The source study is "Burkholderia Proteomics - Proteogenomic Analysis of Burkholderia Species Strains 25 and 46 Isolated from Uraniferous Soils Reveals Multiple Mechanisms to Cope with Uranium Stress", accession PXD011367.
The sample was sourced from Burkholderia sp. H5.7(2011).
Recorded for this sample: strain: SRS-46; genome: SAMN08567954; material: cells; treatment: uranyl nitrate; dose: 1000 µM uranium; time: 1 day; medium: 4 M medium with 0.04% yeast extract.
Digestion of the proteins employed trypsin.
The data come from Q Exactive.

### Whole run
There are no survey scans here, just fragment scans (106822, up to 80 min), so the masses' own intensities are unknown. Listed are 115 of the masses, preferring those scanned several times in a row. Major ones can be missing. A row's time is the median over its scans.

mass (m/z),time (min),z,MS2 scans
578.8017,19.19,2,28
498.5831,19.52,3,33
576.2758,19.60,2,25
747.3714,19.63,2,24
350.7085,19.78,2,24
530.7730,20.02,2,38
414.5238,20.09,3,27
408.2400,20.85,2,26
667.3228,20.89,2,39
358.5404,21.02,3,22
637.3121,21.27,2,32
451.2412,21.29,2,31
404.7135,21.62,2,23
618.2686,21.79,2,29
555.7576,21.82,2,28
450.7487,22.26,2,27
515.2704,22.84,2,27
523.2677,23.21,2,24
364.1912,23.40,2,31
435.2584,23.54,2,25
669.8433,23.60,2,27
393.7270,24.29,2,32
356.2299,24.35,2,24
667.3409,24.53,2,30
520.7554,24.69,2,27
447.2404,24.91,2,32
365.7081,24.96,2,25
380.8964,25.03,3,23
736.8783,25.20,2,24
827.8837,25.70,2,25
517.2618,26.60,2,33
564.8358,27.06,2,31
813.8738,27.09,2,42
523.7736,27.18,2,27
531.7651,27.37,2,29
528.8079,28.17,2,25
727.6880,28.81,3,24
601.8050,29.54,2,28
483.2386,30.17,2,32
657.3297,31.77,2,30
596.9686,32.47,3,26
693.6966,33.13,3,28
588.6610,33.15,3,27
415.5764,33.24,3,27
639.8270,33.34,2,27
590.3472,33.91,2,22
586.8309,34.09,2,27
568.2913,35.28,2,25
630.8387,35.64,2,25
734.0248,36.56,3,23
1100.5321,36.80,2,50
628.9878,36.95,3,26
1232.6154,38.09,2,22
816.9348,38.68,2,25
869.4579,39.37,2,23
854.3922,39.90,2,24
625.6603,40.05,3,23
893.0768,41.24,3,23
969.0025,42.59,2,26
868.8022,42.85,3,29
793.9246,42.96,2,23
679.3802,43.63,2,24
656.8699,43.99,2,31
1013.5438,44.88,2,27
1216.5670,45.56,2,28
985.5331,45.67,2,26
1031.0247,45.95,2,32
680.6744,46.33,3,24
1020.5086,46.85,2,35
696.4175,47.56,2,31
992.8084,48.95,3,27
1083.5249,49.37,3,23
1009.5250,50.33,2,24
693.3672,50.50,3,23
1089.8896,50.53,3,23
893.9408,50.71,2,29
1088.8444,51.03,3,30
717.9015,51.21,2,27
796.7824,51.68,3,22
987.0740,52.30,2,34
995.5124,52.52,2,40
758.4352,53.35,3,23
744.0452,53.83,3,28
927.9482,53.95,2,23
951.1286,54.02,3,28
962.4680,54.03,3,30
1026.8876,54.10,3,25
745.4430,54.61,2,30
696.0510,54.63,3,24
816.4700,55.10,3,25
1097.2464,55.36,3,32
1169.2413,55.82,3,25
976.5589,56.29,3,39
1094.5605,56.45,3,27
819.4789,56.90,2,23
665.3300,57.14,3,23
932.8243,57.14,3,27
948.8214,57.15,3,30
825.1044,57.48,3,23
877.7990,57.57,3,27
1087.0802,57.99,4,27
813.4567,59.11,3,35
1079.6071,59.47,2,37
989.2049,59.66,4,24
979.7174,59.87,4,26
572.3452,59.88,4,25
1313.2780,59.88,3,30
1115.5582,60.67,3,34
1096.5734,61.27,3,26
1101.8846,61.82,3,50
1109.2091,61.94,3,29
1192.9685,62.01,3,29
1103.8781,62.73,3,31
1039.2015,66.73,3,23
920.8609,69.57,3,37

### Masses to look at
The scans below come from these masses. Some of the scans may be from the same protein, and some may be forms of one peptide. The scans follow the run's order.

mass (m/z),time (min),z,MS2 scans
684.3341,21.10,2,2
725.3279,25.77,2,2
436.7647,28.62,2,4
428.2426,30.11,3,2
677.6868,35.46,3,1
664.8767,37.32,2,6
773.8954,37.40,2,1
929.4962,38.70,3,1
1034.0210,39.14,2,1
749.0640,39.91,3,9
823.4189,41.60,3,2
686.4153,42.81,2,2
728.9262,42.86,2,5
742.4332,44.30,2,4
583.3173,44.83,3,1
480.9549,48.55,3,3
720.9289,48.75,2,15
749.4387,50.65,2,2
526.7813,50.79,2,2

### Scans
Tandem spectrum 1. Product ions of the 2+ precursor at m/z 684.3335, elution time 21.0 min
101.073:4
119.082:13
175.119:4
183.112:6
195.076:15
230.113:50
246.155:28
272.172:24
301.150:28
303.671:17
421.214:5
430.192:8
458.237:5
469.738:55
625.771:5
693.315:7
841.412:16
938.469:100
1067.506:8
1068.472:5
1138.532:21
First choice: TQAEPPASQPDAR, probability 99%
Assignments: 175.119 y1+; 246.155 y2+; 458.237 y4+; 841.412 y8+; 421.214 y8++; 938.469 y9+; 469.738 y9++; 1067.506 y10+; 1138.532 y11+; 230.113 b2+; 301.150 b3+; 430.192 b4+

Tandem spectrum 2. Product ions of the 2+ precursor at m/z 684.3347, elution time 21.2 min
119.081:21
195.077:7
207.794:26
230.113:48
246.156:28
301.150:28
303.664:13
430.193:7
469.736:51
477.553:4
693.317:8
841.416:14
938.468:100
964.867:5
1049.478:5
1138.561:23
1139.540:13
The same precursor as scan 1 and at about the same time. The peaks in common include that scan's b2+, b3+, b4+, y2+, y8+, y9+ and y9++.
First choice: TQAEPPASQPDAR, probability 90%
Assignments: 246.156 y2+; 841.416 y8+; 938.468 y9+; 469.736 y9++; 230.113 b2+; 301.150 b3+; 430.193 b4+

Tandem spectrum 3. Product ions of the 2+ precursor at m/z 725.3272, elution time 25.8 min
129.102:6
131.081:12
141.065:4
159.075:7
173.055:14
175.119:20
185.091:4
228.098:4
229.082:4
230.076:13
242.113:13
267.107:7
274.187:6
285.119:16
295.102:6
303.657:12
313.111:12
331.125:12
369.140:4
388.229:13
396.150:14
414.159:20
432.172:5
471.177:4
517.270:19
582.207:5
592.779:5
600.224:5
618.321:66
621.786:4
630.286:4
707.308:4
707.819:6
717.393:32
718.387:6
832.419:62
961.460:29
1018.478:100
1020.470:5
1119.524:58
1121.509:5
First choice: GDGTTGEDVTENVR, probability 99%
Assignments: 175.119 y1+; 274.187 y2+; 388.229 y3+; 517.270 y4+; 618.321 y5+; 717.393 y6+; 832.419 y7+; 961.460 y8+; 1018.478 y9+; 1119.524 y10+; 173.055 b2+; 230.076 b3+; 331.125 b4+; 432.172 b5+; 313.111 b4-H2O+; 414.159 b5-H2O+; 471.177 b6-H2O+; 600.224 b7-H2O+; 131.081 internal GT-CO; 141.065 internal GT-H2O; 159.075 internal GT

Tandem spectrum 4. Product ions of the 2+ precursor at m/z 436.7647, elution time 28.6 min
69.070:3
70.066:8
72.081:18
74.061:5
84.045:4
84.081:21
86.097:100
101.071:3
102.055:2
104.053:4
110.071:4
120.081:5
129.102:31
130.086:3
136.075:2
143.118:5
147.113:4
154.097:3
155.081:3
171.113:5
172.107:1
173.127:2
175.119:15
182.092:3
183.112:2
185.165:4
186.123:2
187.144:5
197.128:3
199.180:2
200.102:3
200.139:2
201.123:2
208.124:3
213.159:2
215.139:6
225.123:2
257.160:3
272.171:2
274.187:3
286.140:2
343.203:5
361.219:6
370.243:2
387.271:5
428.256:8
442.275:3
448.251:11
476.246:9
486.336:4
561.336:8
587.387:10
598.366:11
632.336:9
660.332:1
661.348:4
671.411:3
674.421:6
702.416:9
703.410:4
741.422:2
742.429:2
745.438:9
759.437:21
First choice: IGDTVIVR, probability 99%
Assignments: 175.119 y1+; 274.187 y2+; 387.271 y3+; 486.336 y4+; 587.387 y5+; 702.416 y6+; 759.437 y7+; 171.113 b2+; 286.140 b3+; 257.160 y2-NH3+; 370.243 y3-NH3+; 741.422 y7-H2O+; 143.118 a2+; 173.127 internal TV-CO; 183.112 internal TV-H2O; 185.165 internal VI-CO; 201.123 internal TV; 213.159 internal VI; 72.081 immonium V; 74.061 immonium T; 86.097 immonium L/I

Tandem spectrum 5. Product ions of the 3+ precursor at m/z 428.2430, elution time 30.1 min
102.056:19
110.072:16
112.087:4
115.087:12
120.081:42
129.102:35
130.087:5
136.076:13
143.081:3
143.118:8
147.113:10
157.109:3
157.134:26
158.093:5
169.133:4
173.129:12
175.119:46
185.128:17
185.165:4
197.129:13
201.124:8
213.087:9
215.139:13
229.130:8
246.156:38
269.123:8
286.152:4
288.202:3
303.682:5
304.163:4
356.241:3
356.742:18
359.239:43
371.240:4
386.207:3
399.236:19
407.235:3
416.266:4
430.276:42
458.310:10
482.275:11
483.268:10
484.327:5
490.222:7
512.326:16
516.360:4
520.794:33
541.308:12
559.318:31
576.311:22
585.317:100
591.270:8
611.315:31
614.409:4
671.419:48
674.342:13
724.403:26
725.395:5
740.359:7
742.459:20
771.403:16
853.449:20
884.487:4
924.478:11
First choice: IERLPDEAIAR, probability 99%
Assignments: 175.119 y1+; 246.156 y2+; 359.239 y3+; 430.276 y4+; 559.318 y5+; 674.342 y6+; 771.403 y7+; 386.207 y7++; 884.487 y8+; 520.794 y9++; 585.317 y10++; 399.236 b3+; 512.326 b4+; 724.403 b6+; 853.449 b7+; 924.478 b8+; 157.109 y1-H2O+; 158.093 y1-NH3+; 229.130 y2-NH3+; 541.308 y5-H2O+; 576.311 y10-H2O++; 215.139 a2+; 371.240 a3+; 484.327 a4+; 157.134 internal AI-CO; 185.128 internal AI; 213.087 internal PD; 286.152 internal ER; 482.275 internal RLPD; 102.056 immonium E; 112.087 immonium R-NH3

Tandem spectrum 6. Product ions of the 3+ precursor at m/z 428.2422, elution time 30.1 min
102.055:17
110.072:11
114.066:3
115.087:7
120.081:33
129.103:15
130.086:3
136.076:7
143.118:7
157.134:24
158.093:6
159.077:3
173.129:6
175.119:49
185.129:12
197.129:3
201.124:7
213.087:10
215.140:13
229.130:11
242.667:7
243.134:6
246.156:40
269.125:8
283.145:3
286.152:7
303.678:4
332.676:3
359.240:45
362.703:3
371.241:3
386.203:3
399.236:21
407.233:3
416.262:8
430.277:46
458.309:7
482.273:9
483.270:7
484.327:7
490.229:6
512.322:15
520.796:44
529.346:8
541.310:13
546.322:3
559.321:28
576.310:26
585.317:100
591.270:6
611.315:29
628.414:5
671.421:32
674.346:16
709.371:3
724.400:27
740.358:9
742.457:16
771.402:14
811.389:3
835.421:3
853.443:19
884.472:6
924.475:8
The same precursor as scan 5 and at about the same time. Recurring here: that scan's y3+, y4+, y5+, y6+, y7+, y7++, y9++ and y10++.
First choice: IERLPDEAIAR, probability 99%
Assignments: 175.119 y1+; 246.156 y2+; 359.240 y3+; 430.277 y4+; 559.321 y5+; 674.346 y6+; 771.402 y7+; 386.203 y7++; 520.796 y9++; 585.317 y10++; 243.134 b2+; 399.236 b3+; 512.322 b4+; 724.400 b6+; 362.703 b6++; 853.443 b7+; 924.475 b8+; 158.093 y1-NH3+; 229.130 y2-NH3+; 541.310 y5-H2O+; 576.310 y10-H2O++; 215.140 a2+; 371.241 a3+; 484.327 a4+; 157.134 internal AI-CO; 185.129 internal AI; 213.087 internal PD; 286.152 internal ER; 482.273 internal RLPD; 102.055 immonium E

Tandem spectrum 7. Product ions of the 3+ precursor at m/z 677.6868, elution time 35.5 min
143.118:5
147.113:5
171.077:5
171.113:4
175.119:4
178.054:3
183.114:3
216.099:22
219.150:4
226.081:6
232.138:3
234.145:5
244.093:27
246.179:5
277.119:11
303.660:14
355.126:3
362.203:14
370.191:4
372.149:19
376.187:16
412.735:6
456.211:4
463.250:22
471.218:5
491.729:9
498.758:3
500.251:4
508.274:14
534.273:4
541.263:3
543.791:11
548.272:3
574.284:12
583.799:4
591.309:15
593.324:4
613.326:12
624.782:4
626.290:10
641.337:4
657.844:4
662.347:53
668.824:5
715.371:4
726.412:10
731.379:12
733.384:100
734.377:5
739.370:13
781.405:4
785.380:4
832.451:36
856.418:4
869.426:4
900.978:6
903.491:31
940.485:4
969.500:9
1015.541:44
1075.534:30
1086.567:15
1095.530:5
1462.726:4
First choice: NEQVVFEVAPDATKQEVK, probability 99%
Assignments: 147.113 y1+; 246.179 y2+; 1015.541 y9+; 508.274 y9++; 1086.567 y10+; 543.791 y10++; 593.324 y11++; 657.844 y12++; 731.379 y13++; 244.093 b2+; 372.149 b3+; 471.218 b4+; 226.081 b2-H2O+; 355.126 b3-NH3+; 1095.530 b10-H2O+; 216.099 a2+; 376.187 internal VFE

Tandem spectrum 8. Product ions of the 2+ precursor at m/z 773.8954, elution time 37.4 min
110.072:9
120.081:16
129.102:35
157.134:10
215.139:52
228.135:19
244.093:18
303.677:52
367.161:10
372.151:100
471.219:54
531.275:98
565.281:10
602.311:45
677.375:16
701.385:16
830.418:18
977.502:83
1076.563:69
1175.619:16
Compared with scan 7, this peptide measures about 484.26 Da lighter. Shared peaks include scan 7's b2+, b3+ and b4+. Moved by the same mass: that scan's y9+ to 531.275 (y5+ here), y10+ to 602.311 (y6+ here).
First choice: NEQVVFEVAPDATK, probability 99%
Assignments: 531.275 y5+; 602.311 y6+; 701.385 y7+; 830.418 y8+; 977.502 y9+; 1076.563 y10+; 1175.619 y11+; 244.093 b2+; 372.151 b3+; 471.219 b4+; 129.102 y1-H2O+; 228.135 internal QV; 120.081 immonium F

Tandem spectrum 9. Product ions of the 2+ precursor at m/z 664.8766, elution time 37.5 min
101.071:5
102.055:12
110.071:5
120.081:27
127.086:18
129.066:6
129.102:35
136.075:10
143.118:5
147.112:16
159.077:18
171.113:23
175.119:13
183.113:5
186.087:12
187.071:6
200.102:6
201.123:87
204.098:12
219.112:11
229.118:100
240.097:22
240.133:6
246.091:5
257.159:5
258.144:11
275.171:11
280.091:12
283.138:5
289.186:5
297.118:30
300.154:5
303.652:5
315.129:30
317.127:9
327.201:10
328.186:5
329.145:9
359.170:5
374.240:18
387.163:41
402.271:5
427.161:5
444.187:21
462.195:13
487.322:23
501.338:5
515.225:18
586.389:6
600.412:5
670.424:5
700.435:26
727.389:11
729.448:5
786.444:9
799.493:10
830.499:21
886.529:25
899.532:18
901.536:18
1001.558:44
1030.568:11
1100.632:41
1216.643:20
First choice: VEVDSVNVLVQK, probability 99%
Assignments: 147.112 y1+; 275.171 y2+; 374.240 y3+; 487.322 y4+; 586.389 y5+; 700.435 y6+; 799.493 y7+; 886.529 y8+; 1001.558 y9+; 1100.632 y10+; 229.118 b2+; 328.186 b3+; 129.102 y1-H2O+; 257.159 y2-H2O+; 258.144 y2-NH3+; 201.123 a2+; 327.201 internal NVL; 101.071 immonium Q; 102.055 immonium E
Likely also present: IGEEATEVVLAAK/2 at m/z 665.37, with 171.113 b2+; 289.186 y3+; 300.154 b3+; 402.271 y4+; 501.338 y5+; 729.448 y7+; 830.499 y8+; 901.536 y9+; 1216.643 y12+

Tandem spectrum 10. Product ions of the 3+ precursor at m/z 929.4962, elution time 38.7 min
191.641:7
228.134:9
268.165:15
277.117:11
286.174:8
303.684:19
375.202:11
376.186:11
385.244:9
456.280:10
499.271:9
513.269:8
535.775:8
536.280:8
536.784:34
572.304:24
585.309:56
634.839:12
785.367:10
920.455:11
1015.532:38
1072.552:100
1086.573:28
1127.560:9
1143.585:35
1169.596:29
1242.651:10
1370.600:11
First choice: ATLVADKNEQVVFEVAPDATKQE(cam)VK, probability 15%; else ATLVADKNEQVVFEVAPD(cam)ATKQEVK, probability 15%; else ATLVADKNEQVVFEVAPDATK(cam)QEVK, probability 5%; else other, probability 65%
Too few site-determining ions to place the modification firmly.
Assignments (best match): 1072.552 y9+; 536.784 y9++; 1143.585 y10+; 572.304 y10++; 1242.651 y11+; 286.174 b3+; 385.244 b4+; 456.280 b5+; 535.775 b10++; 1169.596 b11+; 585.309 b11++; 634.839 b12++; 268.165 b3-H2O+; 228.134 internal QV; 277.117 internal FE; 376.186 internal VFE; 536.280 b10++ M+1

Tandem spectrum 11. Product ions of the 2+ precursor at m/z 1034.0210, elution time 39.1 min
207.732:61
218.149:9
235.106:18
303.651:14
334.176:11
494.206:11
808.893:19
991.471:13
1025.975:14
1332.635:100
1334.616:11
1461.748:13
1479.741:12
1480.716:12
First choice: AYVC(cam)LKPGQEINFEAEAK, probability 90%
Assignments: 218.149 y2+; 1332.635 y12+; 235.106 b2+; 334.176 b3+; 494.206 b4+

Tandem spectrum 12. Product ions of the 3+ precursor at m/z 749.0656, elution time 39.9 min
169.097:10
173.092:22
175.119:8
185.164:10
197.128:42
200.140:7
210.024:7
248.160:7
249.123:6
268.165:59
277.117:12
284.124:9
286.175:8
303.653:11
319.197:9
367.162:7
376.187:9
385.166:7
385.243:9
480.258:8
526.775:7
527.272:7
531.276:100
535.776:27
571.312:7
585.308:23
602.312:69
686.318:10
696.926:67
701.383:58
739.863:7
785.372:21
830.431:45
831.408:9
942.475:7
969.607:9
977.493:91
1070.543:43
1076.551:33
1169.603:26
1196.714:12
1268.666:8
Compared with scan 8, this peptide measures about 698.40 Da heavier. Shared peaks include that scan's y5+, y6+, y7+, y8+, y9+ and y10+. Moved by the same mass: scan 8's b2+ to 942.475 (b9+ here), b3+ to 1070.543 (b10+ here), b4+ to 1169.603 (b11+ here).
First choice: ATLVADKNEQVVFEVAPDATK, probability 99%
Assignments: 248.160 y2+; 319.197 y3+; 531.276 y5+; 602.312 y6+; 701.383 y7+; 830.431 y8+; 977.493 y9+; 1076.551 y10+; 173.092 b2+; 286.175 b3+; 385.243 b4+; 571.312 b6+; 942.475 b9+; 1070.543 b10+; 535.776 b10++; 1169.603 b11+; 585.308 b11++; 1268.666 b12+; 268.165 b3-H2O+; 526.775 b10-H2O++; 169.097 internal AP; 249.123 internal FE-CO; 277.117 internal FE; 284.124 internal APD; 376.187 internal VFE; 527.272 b10-H2O++ M+1

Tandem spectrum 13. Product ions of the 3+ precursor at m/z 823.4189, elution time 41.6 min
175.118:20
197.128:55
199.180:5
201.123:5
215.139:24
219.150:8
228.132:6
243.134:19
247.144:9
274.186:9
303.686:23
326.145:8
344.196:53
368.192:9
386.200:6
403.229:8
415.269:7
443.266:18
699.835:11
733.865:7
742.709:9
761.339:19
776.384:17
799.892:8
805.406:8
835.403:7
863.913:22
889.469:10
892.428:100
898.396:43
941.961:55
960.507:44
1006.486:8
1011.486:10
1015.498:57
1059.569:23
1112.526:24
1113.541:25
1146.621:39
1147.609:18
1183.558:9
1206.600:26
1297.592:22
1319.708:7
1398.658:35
First choice: LEPVFVGGATVTNATLHNEDEVR, probability 99%
Assignments: 175.118 y1+; 274.186 y2+; 403.229 y3+; 761.339 y6+; 898.396 y7+; 1011.486 y8+; 1112.526 y9+; 1183.558 y10+; 1297.592 y11+; 1398.658 y12+; 699.835 y12++; 799.892 y14++; 835.403 y15++; 863.913 y16++; 892.428 y17++; 941.961 y18++; 1015.498 y19++; 1113.541 y21++; 742.709 y21+++; 243.134 b2+; 386.200 y3-NH3+; 1006.486 y19-H2O++; 215.139 a2+; 197.128 internal PV; 201.123 internal TV; 219.150 internal VF-CO; 247.144 internal VF; 344.196 internal PVF; 443.266 internal PVFV

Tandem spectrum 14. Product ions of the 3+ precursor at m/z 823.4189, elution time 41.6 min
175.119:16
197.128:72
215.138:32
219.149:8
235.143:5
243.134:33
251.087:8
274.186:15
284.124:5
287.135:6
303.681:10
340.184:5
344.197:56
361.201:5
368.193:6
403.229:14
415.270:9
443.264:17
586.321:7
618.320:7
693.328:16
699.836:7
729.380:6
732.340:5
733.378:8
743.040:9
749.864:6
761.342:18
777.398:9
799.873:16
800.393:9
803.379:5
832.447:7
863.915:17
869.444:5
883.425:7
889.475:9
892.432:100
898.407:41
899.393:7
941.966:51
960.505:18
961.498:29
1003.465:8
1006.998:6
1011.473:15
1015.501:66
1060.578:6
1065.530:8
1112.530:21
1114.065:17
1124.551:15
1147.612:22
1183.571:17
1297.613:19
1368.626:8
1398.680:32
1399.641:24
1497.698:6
Same precursor as scan 13 and at about the same time. The peaks in common include that scan's y10+, y11+, y12+, y12++, y16++, y17++, y18++ and y19++.
First choice: LEPVFVGGATVTNATLHNEDEVR, probability 99%
Assignments: 175.119 y1+; 274.186 y2+; 403.229 y3+; 761.342 y6+; 898.407 y7+; 1011.473 y8+; 1112.530 y9+; 1183.571 y10+; 1297.613 y11+; 1398.680 y12+; 699.836 y12++; 863.915 y16++; 892.432 y17++; 941.966 y18++; 1015.501 y19++; 243.134 b2+; 340.184 b3+; 586.321 b5+; 883.425 y17-H2O++; 1006.998 y19-NH3++; 215.138 a2+; 197.128 internal PV; 287.135 internal TNA; 344.197 internal PVF; 443.264 internal PVFV

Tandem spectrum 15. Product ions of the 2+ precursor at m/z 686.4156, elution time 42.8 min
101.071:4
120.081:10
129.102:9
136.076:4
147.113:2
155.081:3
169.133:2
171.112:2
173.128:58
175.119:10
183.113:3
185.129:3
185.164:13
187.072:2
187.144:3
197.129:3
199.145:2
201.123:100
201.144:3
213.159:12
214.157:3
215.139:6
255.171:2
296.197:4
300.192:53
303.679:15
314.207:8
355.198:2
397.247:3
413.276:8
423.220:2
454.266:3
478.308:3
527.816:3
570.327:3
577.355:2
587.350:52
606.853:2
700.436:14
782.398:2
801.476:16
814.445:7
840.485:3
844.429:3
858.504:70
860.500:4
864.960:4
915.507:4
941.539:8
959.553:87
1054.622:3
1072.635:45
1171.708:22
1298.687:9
First choice: TVVLTGTLPTLTR, probability 99%
Assignments: 175.119 y1+; 587.350 y5+; 700.436 y6+; 801.476 y7+; 858.504 y8+; 959.553 y9+; 1072.635 y10+; 1171.708 y11+; 201.123 b2+; 300.192 b3+; 413.276 b4+; 570.327 y5-NH3+; 941.539 y9-H2O+; 1054.622 y10-H2O+; 527.816 y10-H2O++; 577.355 y11-H2O++; 183.113 b2-H2O+; 173.128 a2+; 185.164 internal VL-CO; 187.144 internal LT-CO; 197.129 internal LT-H2O; 199.145 internal VV; 213.159 internal VL; 215.139 internal LT; 296.197 internal VLT-H2O; 314.207 internal VLT

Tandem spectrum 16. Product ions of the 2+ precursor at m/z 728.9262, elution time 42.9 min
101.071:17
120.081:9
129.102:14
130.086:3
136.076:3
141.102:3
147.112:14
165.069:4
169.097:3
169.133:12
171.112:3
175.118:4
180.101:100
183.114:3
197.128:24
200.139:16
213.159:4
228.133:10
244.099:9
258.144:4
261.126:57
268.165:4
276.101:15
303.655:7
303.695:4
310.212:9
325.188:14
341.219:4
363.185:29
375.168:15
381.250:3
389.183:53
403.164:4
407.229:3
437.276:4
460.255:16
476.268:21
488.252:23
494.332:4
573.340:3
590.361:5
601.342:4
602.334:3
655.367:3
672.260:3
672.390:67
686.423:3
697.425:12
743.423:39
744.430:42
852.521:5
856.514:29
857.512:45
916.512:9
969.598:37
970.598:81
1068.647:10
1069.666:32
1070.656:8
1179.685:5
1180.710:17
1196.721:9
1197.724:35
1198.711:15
First choice: LM(ox)QVLLAPVISEK, probability 99%
Assignments: 147.112 y1+; 363.185 y3+; 476.268 y4+; 672.390 y6+; 743.423 y7+; 856.514 y8+; 969.598 y9+; 1196.721 y11+; 261.126 b2+; 389.183 b3+; 488.252 b4+; 601.342 b5+; 129.102 y1-H2O+; 130.086 y1-NH3+; 258.144 y2-H2O+; 655.367 y6-NH3+; 1179.685 y11-NH3+; 197.128 b2-CH4SO+; 325.188 b3-CH4SO+; 460.255 a4+; 573.340 a5+; 268.165 internal APV; 310.212 internal PVI; 341.219 internal QVL; 375.168 internal M(ox)QV; 381.250 internal LAPV; 101.071 immonium Q

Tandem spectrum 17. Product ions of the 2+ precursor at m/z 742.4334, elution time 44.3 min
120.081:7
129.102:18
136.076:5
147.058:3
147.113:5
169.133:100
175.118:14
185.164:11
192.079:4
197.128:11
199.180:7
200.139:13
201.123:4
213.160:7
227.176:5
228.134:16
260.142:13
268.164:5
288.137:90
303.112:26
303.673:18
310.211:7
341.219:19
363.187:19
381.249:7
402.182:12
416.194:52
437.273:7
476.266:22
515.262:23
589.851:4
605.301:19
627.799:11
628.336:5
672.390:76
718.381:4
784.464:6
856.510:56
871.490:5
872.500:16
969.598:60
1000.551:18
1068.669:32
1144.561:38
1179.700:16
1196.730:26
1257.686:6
Relative to scan 16, this peptide measures about 27.01 Da heavier. Recurring here: that scan's y1+, y3+, y4+, y6+, y8+, y9+ and y11+. Shifted by that mass: that scan's b2+ to 288.137, b3+ to 416.194, b4+ to 515.262.
First choice: (carb)-LMQVLLAPVISEK, probability 75%; else other, probability 25%
Assignments: 147.113 y1+; 363.187 y3+; 476.266 y4+; 672.390 y6+; 856.510 y8+; 969.598 y9+; 1068.669 y10+; 1196.730 y11+; 288.137 b2+; 416.194 b3+; 515.262 b4+; 628.336 b5+; 1179.700 y11-NH3+; 589.851 y11-H2O++; 129.102 a1+; 260.142 a2+; 169.133 internal PV-CO; 185.164 internal VL-CO; 197.128 internal PV; 199.180 internal LL-CO; 200.139 internal QV-CO; 201.123 internal IS; 213.160 internal VL; 227.176 internal LL; 228.134 internal QV; 268.164 internal APV; 310.211 internal PVI; 341.219 internal QVL; 381.249 internal LAPV

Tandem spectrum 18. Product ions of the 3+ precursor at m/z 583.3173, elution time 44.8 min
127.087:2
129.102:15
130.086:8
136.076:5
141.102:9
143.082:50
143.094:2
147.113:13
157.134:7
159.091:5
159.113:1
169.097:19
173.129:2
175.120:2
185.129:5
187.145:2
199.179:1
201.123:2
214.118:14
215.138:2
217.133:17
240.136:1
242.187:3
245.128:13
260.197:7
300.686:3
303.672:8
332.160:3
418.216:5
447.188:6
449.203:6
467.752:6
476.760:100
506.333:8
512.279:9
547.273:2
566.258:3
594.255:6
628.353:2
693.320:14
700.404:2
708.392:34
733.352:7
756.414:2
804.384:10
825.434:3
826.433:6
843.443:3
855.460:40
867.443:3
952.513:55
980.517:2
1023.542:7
First choice: unassigned
Part of the spectrum fits: AAAPFSDFVLK/2 at m/z 583.32, with 143.082 b2+; 147.113 y1+; 214.118 b3+; 260.197 y2+; 506.333 y4+; 708.392 y6+; 855.460 y7+; 952.513 y8+

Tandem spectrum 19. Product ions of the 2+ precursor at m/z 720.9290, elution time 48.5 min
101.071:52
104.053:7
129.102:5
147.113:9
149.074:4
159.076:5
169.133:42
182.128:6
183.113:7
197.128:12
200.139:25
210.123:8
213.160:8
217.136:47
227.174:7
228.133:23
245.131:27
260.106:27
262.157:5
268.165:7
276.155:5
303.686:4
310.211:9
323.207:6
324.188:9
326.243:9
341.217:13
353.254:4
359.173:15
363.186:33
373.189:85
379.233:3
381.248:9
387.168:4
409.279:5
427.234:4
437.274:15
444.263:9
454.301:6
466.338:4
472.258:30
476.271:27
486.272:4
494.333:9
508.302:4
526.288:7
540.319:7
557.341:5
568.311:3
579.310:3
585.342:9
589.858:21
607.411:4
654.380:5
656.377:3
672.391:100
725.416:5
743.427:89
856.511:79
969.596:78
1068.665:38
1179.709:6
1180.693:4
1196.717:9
Against scan 16, this peptide measures about 15.99 Da lighter. The peaks in common include scan 16's y1+, y3+, y4+, y6+, y7+, y8+, y9+ and y11+. Shifted by that mass: that scan's b2+ to 245.131, b3+ to 373.189, b4+ to 472.258, b5+ to 585.342.
First choice: LMQVLLAPVISEK, probability 99%
Assignments: 147.113 y1+; 276.155 y2+; 363.186 y3+; 476.271 y4+; 672.391 y6+; 743.427 y7+; 856.511 y8+; 969.596 y9+; 1068.665 y10+; 1196.717 y11+; 245.131 b2+; 373.189 b3+; 472.258 b4+; 585.342 b5+; 129.102 y1-H2O+; 654.380 y6-H2O+; 725.416 y7-H2O+; 589.858 y11-H2O++; 568.311 b5-NH3+; 217.136 a2+; 444.263 a4+; 169.133 internal PV-CO; 197.128 internal PV; 200.139 internal QV-CO; 213.160 internal VL; 227.174 internal LL; 228.133 internal QV; 260.106 internal MQ; 268.165 internal APV; 310.211 internal PVI; 326.243 internal VLL; 341.217 internal QVL; 359.173 internal MQV; 381.248 internal LAPV; 454.301 internal QVLL; 526.288 internal PVISE; 101.071 immonium Q; 104.053 immonium M

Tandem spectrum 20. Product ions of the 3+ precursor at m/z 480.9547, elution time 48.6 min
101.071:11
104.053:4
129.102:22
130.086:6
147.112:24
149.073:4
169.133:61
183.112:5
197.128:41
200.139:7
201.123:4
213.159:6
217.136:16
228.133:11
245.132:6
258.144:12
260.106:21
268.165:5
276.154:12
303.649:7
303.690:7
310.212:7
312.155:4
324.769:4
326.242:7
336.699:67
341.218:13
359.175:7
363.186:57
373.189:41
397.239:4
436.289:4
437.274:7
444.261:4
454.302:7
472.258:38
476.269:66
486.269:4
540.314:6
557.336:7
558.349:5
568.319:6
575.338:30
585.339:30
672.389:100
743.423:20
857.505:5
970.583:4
The same neutral mass as scan 19, at another charge and at about the same time. The peaks in common include that scan's b4+, b5+, y1+, y2+, y3+, y4+, y6+ and y7+.
First choice: LMQVLLAPVISEK, probability 99%
Assignments: 147.112 y1+; 276.154 y2+; 363.186 y3+; 476.269 y4+; 575.338 y5+; 672.389 y6+; 336.699 y6++; 743.423 y7+; 245.132 b2+; 373.189 b3+; 472.258 b4+; 585.339 b5+; 129.102 y1-H2O+; 130.086 y1-NH3+; 258.144 y2-H2O+; 568.319 b5-NH3+; 217.136 a2+; 444.261 a4+; 169.133 internal PV-CO; 183.112 internal IS-H2O; 197.128 internal PV; 200.139 internal QV-CO; 201.123 internal IS; 213.159 internal VL; 228.133 internal QV; 260.106 internal MQ; 268.165 internal APV; 310.212 internal PVI; 326.242 internal VLL; 341.218 internal QVL; 359.175 internal MQV; 454.302 internal QVLL; 101.071 immonium Q; 104.053 immonium M

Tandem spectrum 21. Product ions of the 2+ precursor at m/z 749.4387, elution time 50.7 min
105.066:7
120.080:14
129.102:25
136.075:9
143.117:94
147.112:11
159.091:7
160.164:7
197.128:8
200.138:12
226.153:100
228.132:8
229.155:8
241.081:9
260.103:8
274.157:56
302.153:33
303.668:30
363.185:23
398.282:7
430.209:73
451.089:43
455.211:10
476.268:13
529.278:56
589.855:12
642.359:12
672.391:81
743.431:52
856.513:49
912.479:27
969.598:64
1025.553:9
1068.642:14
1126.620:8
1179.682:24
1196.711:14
Relative to scan 19, this peptide measures about 57.02 Da heavier. The peaks in common include that scan's y1+, y3+, y4+, y6+, y7+, y8+, y9+ and y11+. Moved by the same mass: scan 19's b2+ to 302.153, b3+ to 430.209, b4+ to 529.278, b5+ to 642.359.
First choice: (cam)-LMQVLLAPVISEK, probability 55%; else LM(cam)QVLLAPVISEK, probability 20%; else other, probability 25%
Too few site-determining ions to place the modification firmly.
Assignments (best match): 147.112 y1+; 363.185 y3+; 476.268 y4+; 672.391 y6+; 743.431 y7+; 856.513 y8+; 969.598 y9+; 1196.711 y11+; 302.153 b2+; 430.209 b3+; 529.278 b4+; 642.359 b5+; 129.102 y1-H2O+; 1179.682 y11-NH3+; 589.855 y11-H2O++; 143.117 a1+; 274.157 a2+; 197.128 internal PV; 200.138 internal QV-CO; 228.132 internal QV; 260.103 internal MQ

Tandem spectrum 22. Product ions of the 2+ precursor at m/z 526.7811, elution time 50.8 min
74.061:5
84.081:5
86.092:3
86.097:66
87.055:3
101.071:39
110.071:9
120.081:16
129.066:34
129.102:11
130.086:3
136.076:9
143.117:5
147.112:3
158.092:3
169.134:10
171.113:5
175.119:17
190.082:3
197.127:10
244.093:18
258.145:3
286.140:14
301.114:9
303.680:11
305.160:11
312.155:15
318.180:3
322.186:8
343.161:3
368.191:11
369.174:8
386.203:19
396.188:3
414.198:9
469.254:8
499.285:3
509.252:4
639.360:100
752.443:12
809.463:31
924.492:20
First choice: GADGLLGFFR, probability 99%
Assignments: 175.119 y1+; 322.186 y2+; 469.254 y3+; 639.360 y5+; 752.443 y6+; 809.463 y7+; 924.492 y8+; 129.066 b2+; 244.093 b3+; 301.114 b4+; 414.198 b5+; 158.092 y1-NH3+; 305.160 y2-NH3+; 509.252 y4-NH3+; 396.188 b5-H2O+; 101.071 a2+; 386.203 a5+; 143.117 internal GL-CO; 171.113 internal GL; 286.140 internal DGL; 318.180 internal LGF; 86.097 immonium L/I; 120.081 immonium F

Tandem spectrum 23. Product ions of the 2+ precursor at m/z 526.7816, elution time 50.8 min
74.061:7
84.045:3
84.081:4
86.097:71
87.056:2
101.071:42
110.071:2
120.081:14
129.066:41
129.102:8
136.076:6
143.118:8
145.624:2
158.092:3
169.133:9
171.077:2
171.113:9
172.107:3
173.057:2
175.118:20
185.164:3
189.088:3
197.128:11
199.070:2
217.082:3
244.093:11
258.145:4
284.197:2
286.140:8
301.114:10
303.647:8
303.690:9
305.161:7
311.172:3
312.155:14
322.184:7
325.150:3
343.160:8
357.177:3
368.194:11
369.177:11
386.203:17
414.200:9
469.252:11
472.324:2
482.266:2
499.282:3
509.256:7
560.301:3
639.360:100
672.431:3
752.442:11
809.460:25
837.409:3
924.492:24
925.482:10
The same precursor as scan 22 and at about the same time. Recurring here: that scan's b5+, y1+, y2+, y3+, y5+, y6+, y7+ and y8+.
First choice: GADGLLGFFR, probability 99%
Assignments: 175.118 y1+; 322.184 y2+; 469.252 y3+; 639.360 y5+; 752.442 y6+; 809.460 y7+; 924.492 y8+; 129.066 b2+; 244.093 b3+; 301.114 b4+; 414.200 b5+; 158.092 y1-NH3+; 305.161 y2-NH3+; 509.256 y4-NH3+; 101.071 a2+; 386.203 a5+; 143.118 internal GL-CO; 171.113 internal GL; 173.057 internal DG; 284.197 internal GLL; 286.140 internal DGL; 357.177 internal ADGL; 86.097 immonium L/I; 120.081 immonium F

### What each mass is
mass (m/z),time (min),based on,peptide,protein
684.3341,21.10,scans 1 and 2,TQAEPPASQPDAR,ligA
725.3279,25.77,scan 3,GDGTTGEDVTENVR,ligA
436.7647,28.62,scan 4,IGDTVIVR,ligA
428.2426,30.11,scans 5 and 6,IERLPDEAIAR,ligA
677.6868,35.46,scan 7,NEQVVFEVAPDATKQEVK,rplW
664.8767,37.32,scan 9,VEVDSVNVLVQK,rplW
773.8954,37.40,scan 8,NEQVVFEVAPDATK,rplW
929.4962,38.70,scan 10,ATLVADKNEQVVFEVAPDATKQE(cam)VK (only a guess),"rplW, if the peptide is right"
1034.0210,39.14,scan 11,AYVC(cam)LKPGQEINFEAEAK,rplW
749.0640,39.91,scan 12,ATLVADKNEQVVFEVAPDATK,rplW
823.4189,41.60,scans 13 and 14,LEPVFVGGATVTNATLHNEDEVR,ligA
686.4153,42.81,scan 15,TVVLTGTLPTLTR,ligA
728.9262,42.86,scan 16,LM(ox)QVLLAPVISEK,rplW
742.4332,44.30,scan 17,(carb)-LMQVLLAPVISEK (uncertain),"rplW, if the peptide is right"
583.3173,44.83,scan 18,unlabelled,-
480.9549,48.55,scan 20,LMQVLLAPVISEK,rplW
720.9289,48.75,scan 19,LMQVLLAPVISEK,rplW
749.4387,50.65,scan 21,(cam)-LMQVLLAPVISEK (uncertain),"rplW, if the peptide is right"
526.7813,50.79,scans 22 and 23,GADGLLGFFR,ligA

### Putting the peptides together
- Scans 1, 2, 3, 4, 5, 6, 13, 14, 15, 22 and 23: 7 peptides of DNA ligase (ligA, A0A2S8IZ39, Burkholderia cepacia). These scans cover residues 4-16, 154-167, 279-288, 360-382, 388-395, 432-442 and 619-631 of its 691 residues.
- Scans 7, 8, 9, 11, 12, 16, 19 and 20: 6 peptides of Large ribosomal subunit protein uL23 (rplW, A0A081V0Y4, Burkholderia cepacia). These scans cover residues 11-48, 57-68 and 87-104 of its 104 residues. Scans 10, 17 and 21 may belong here too.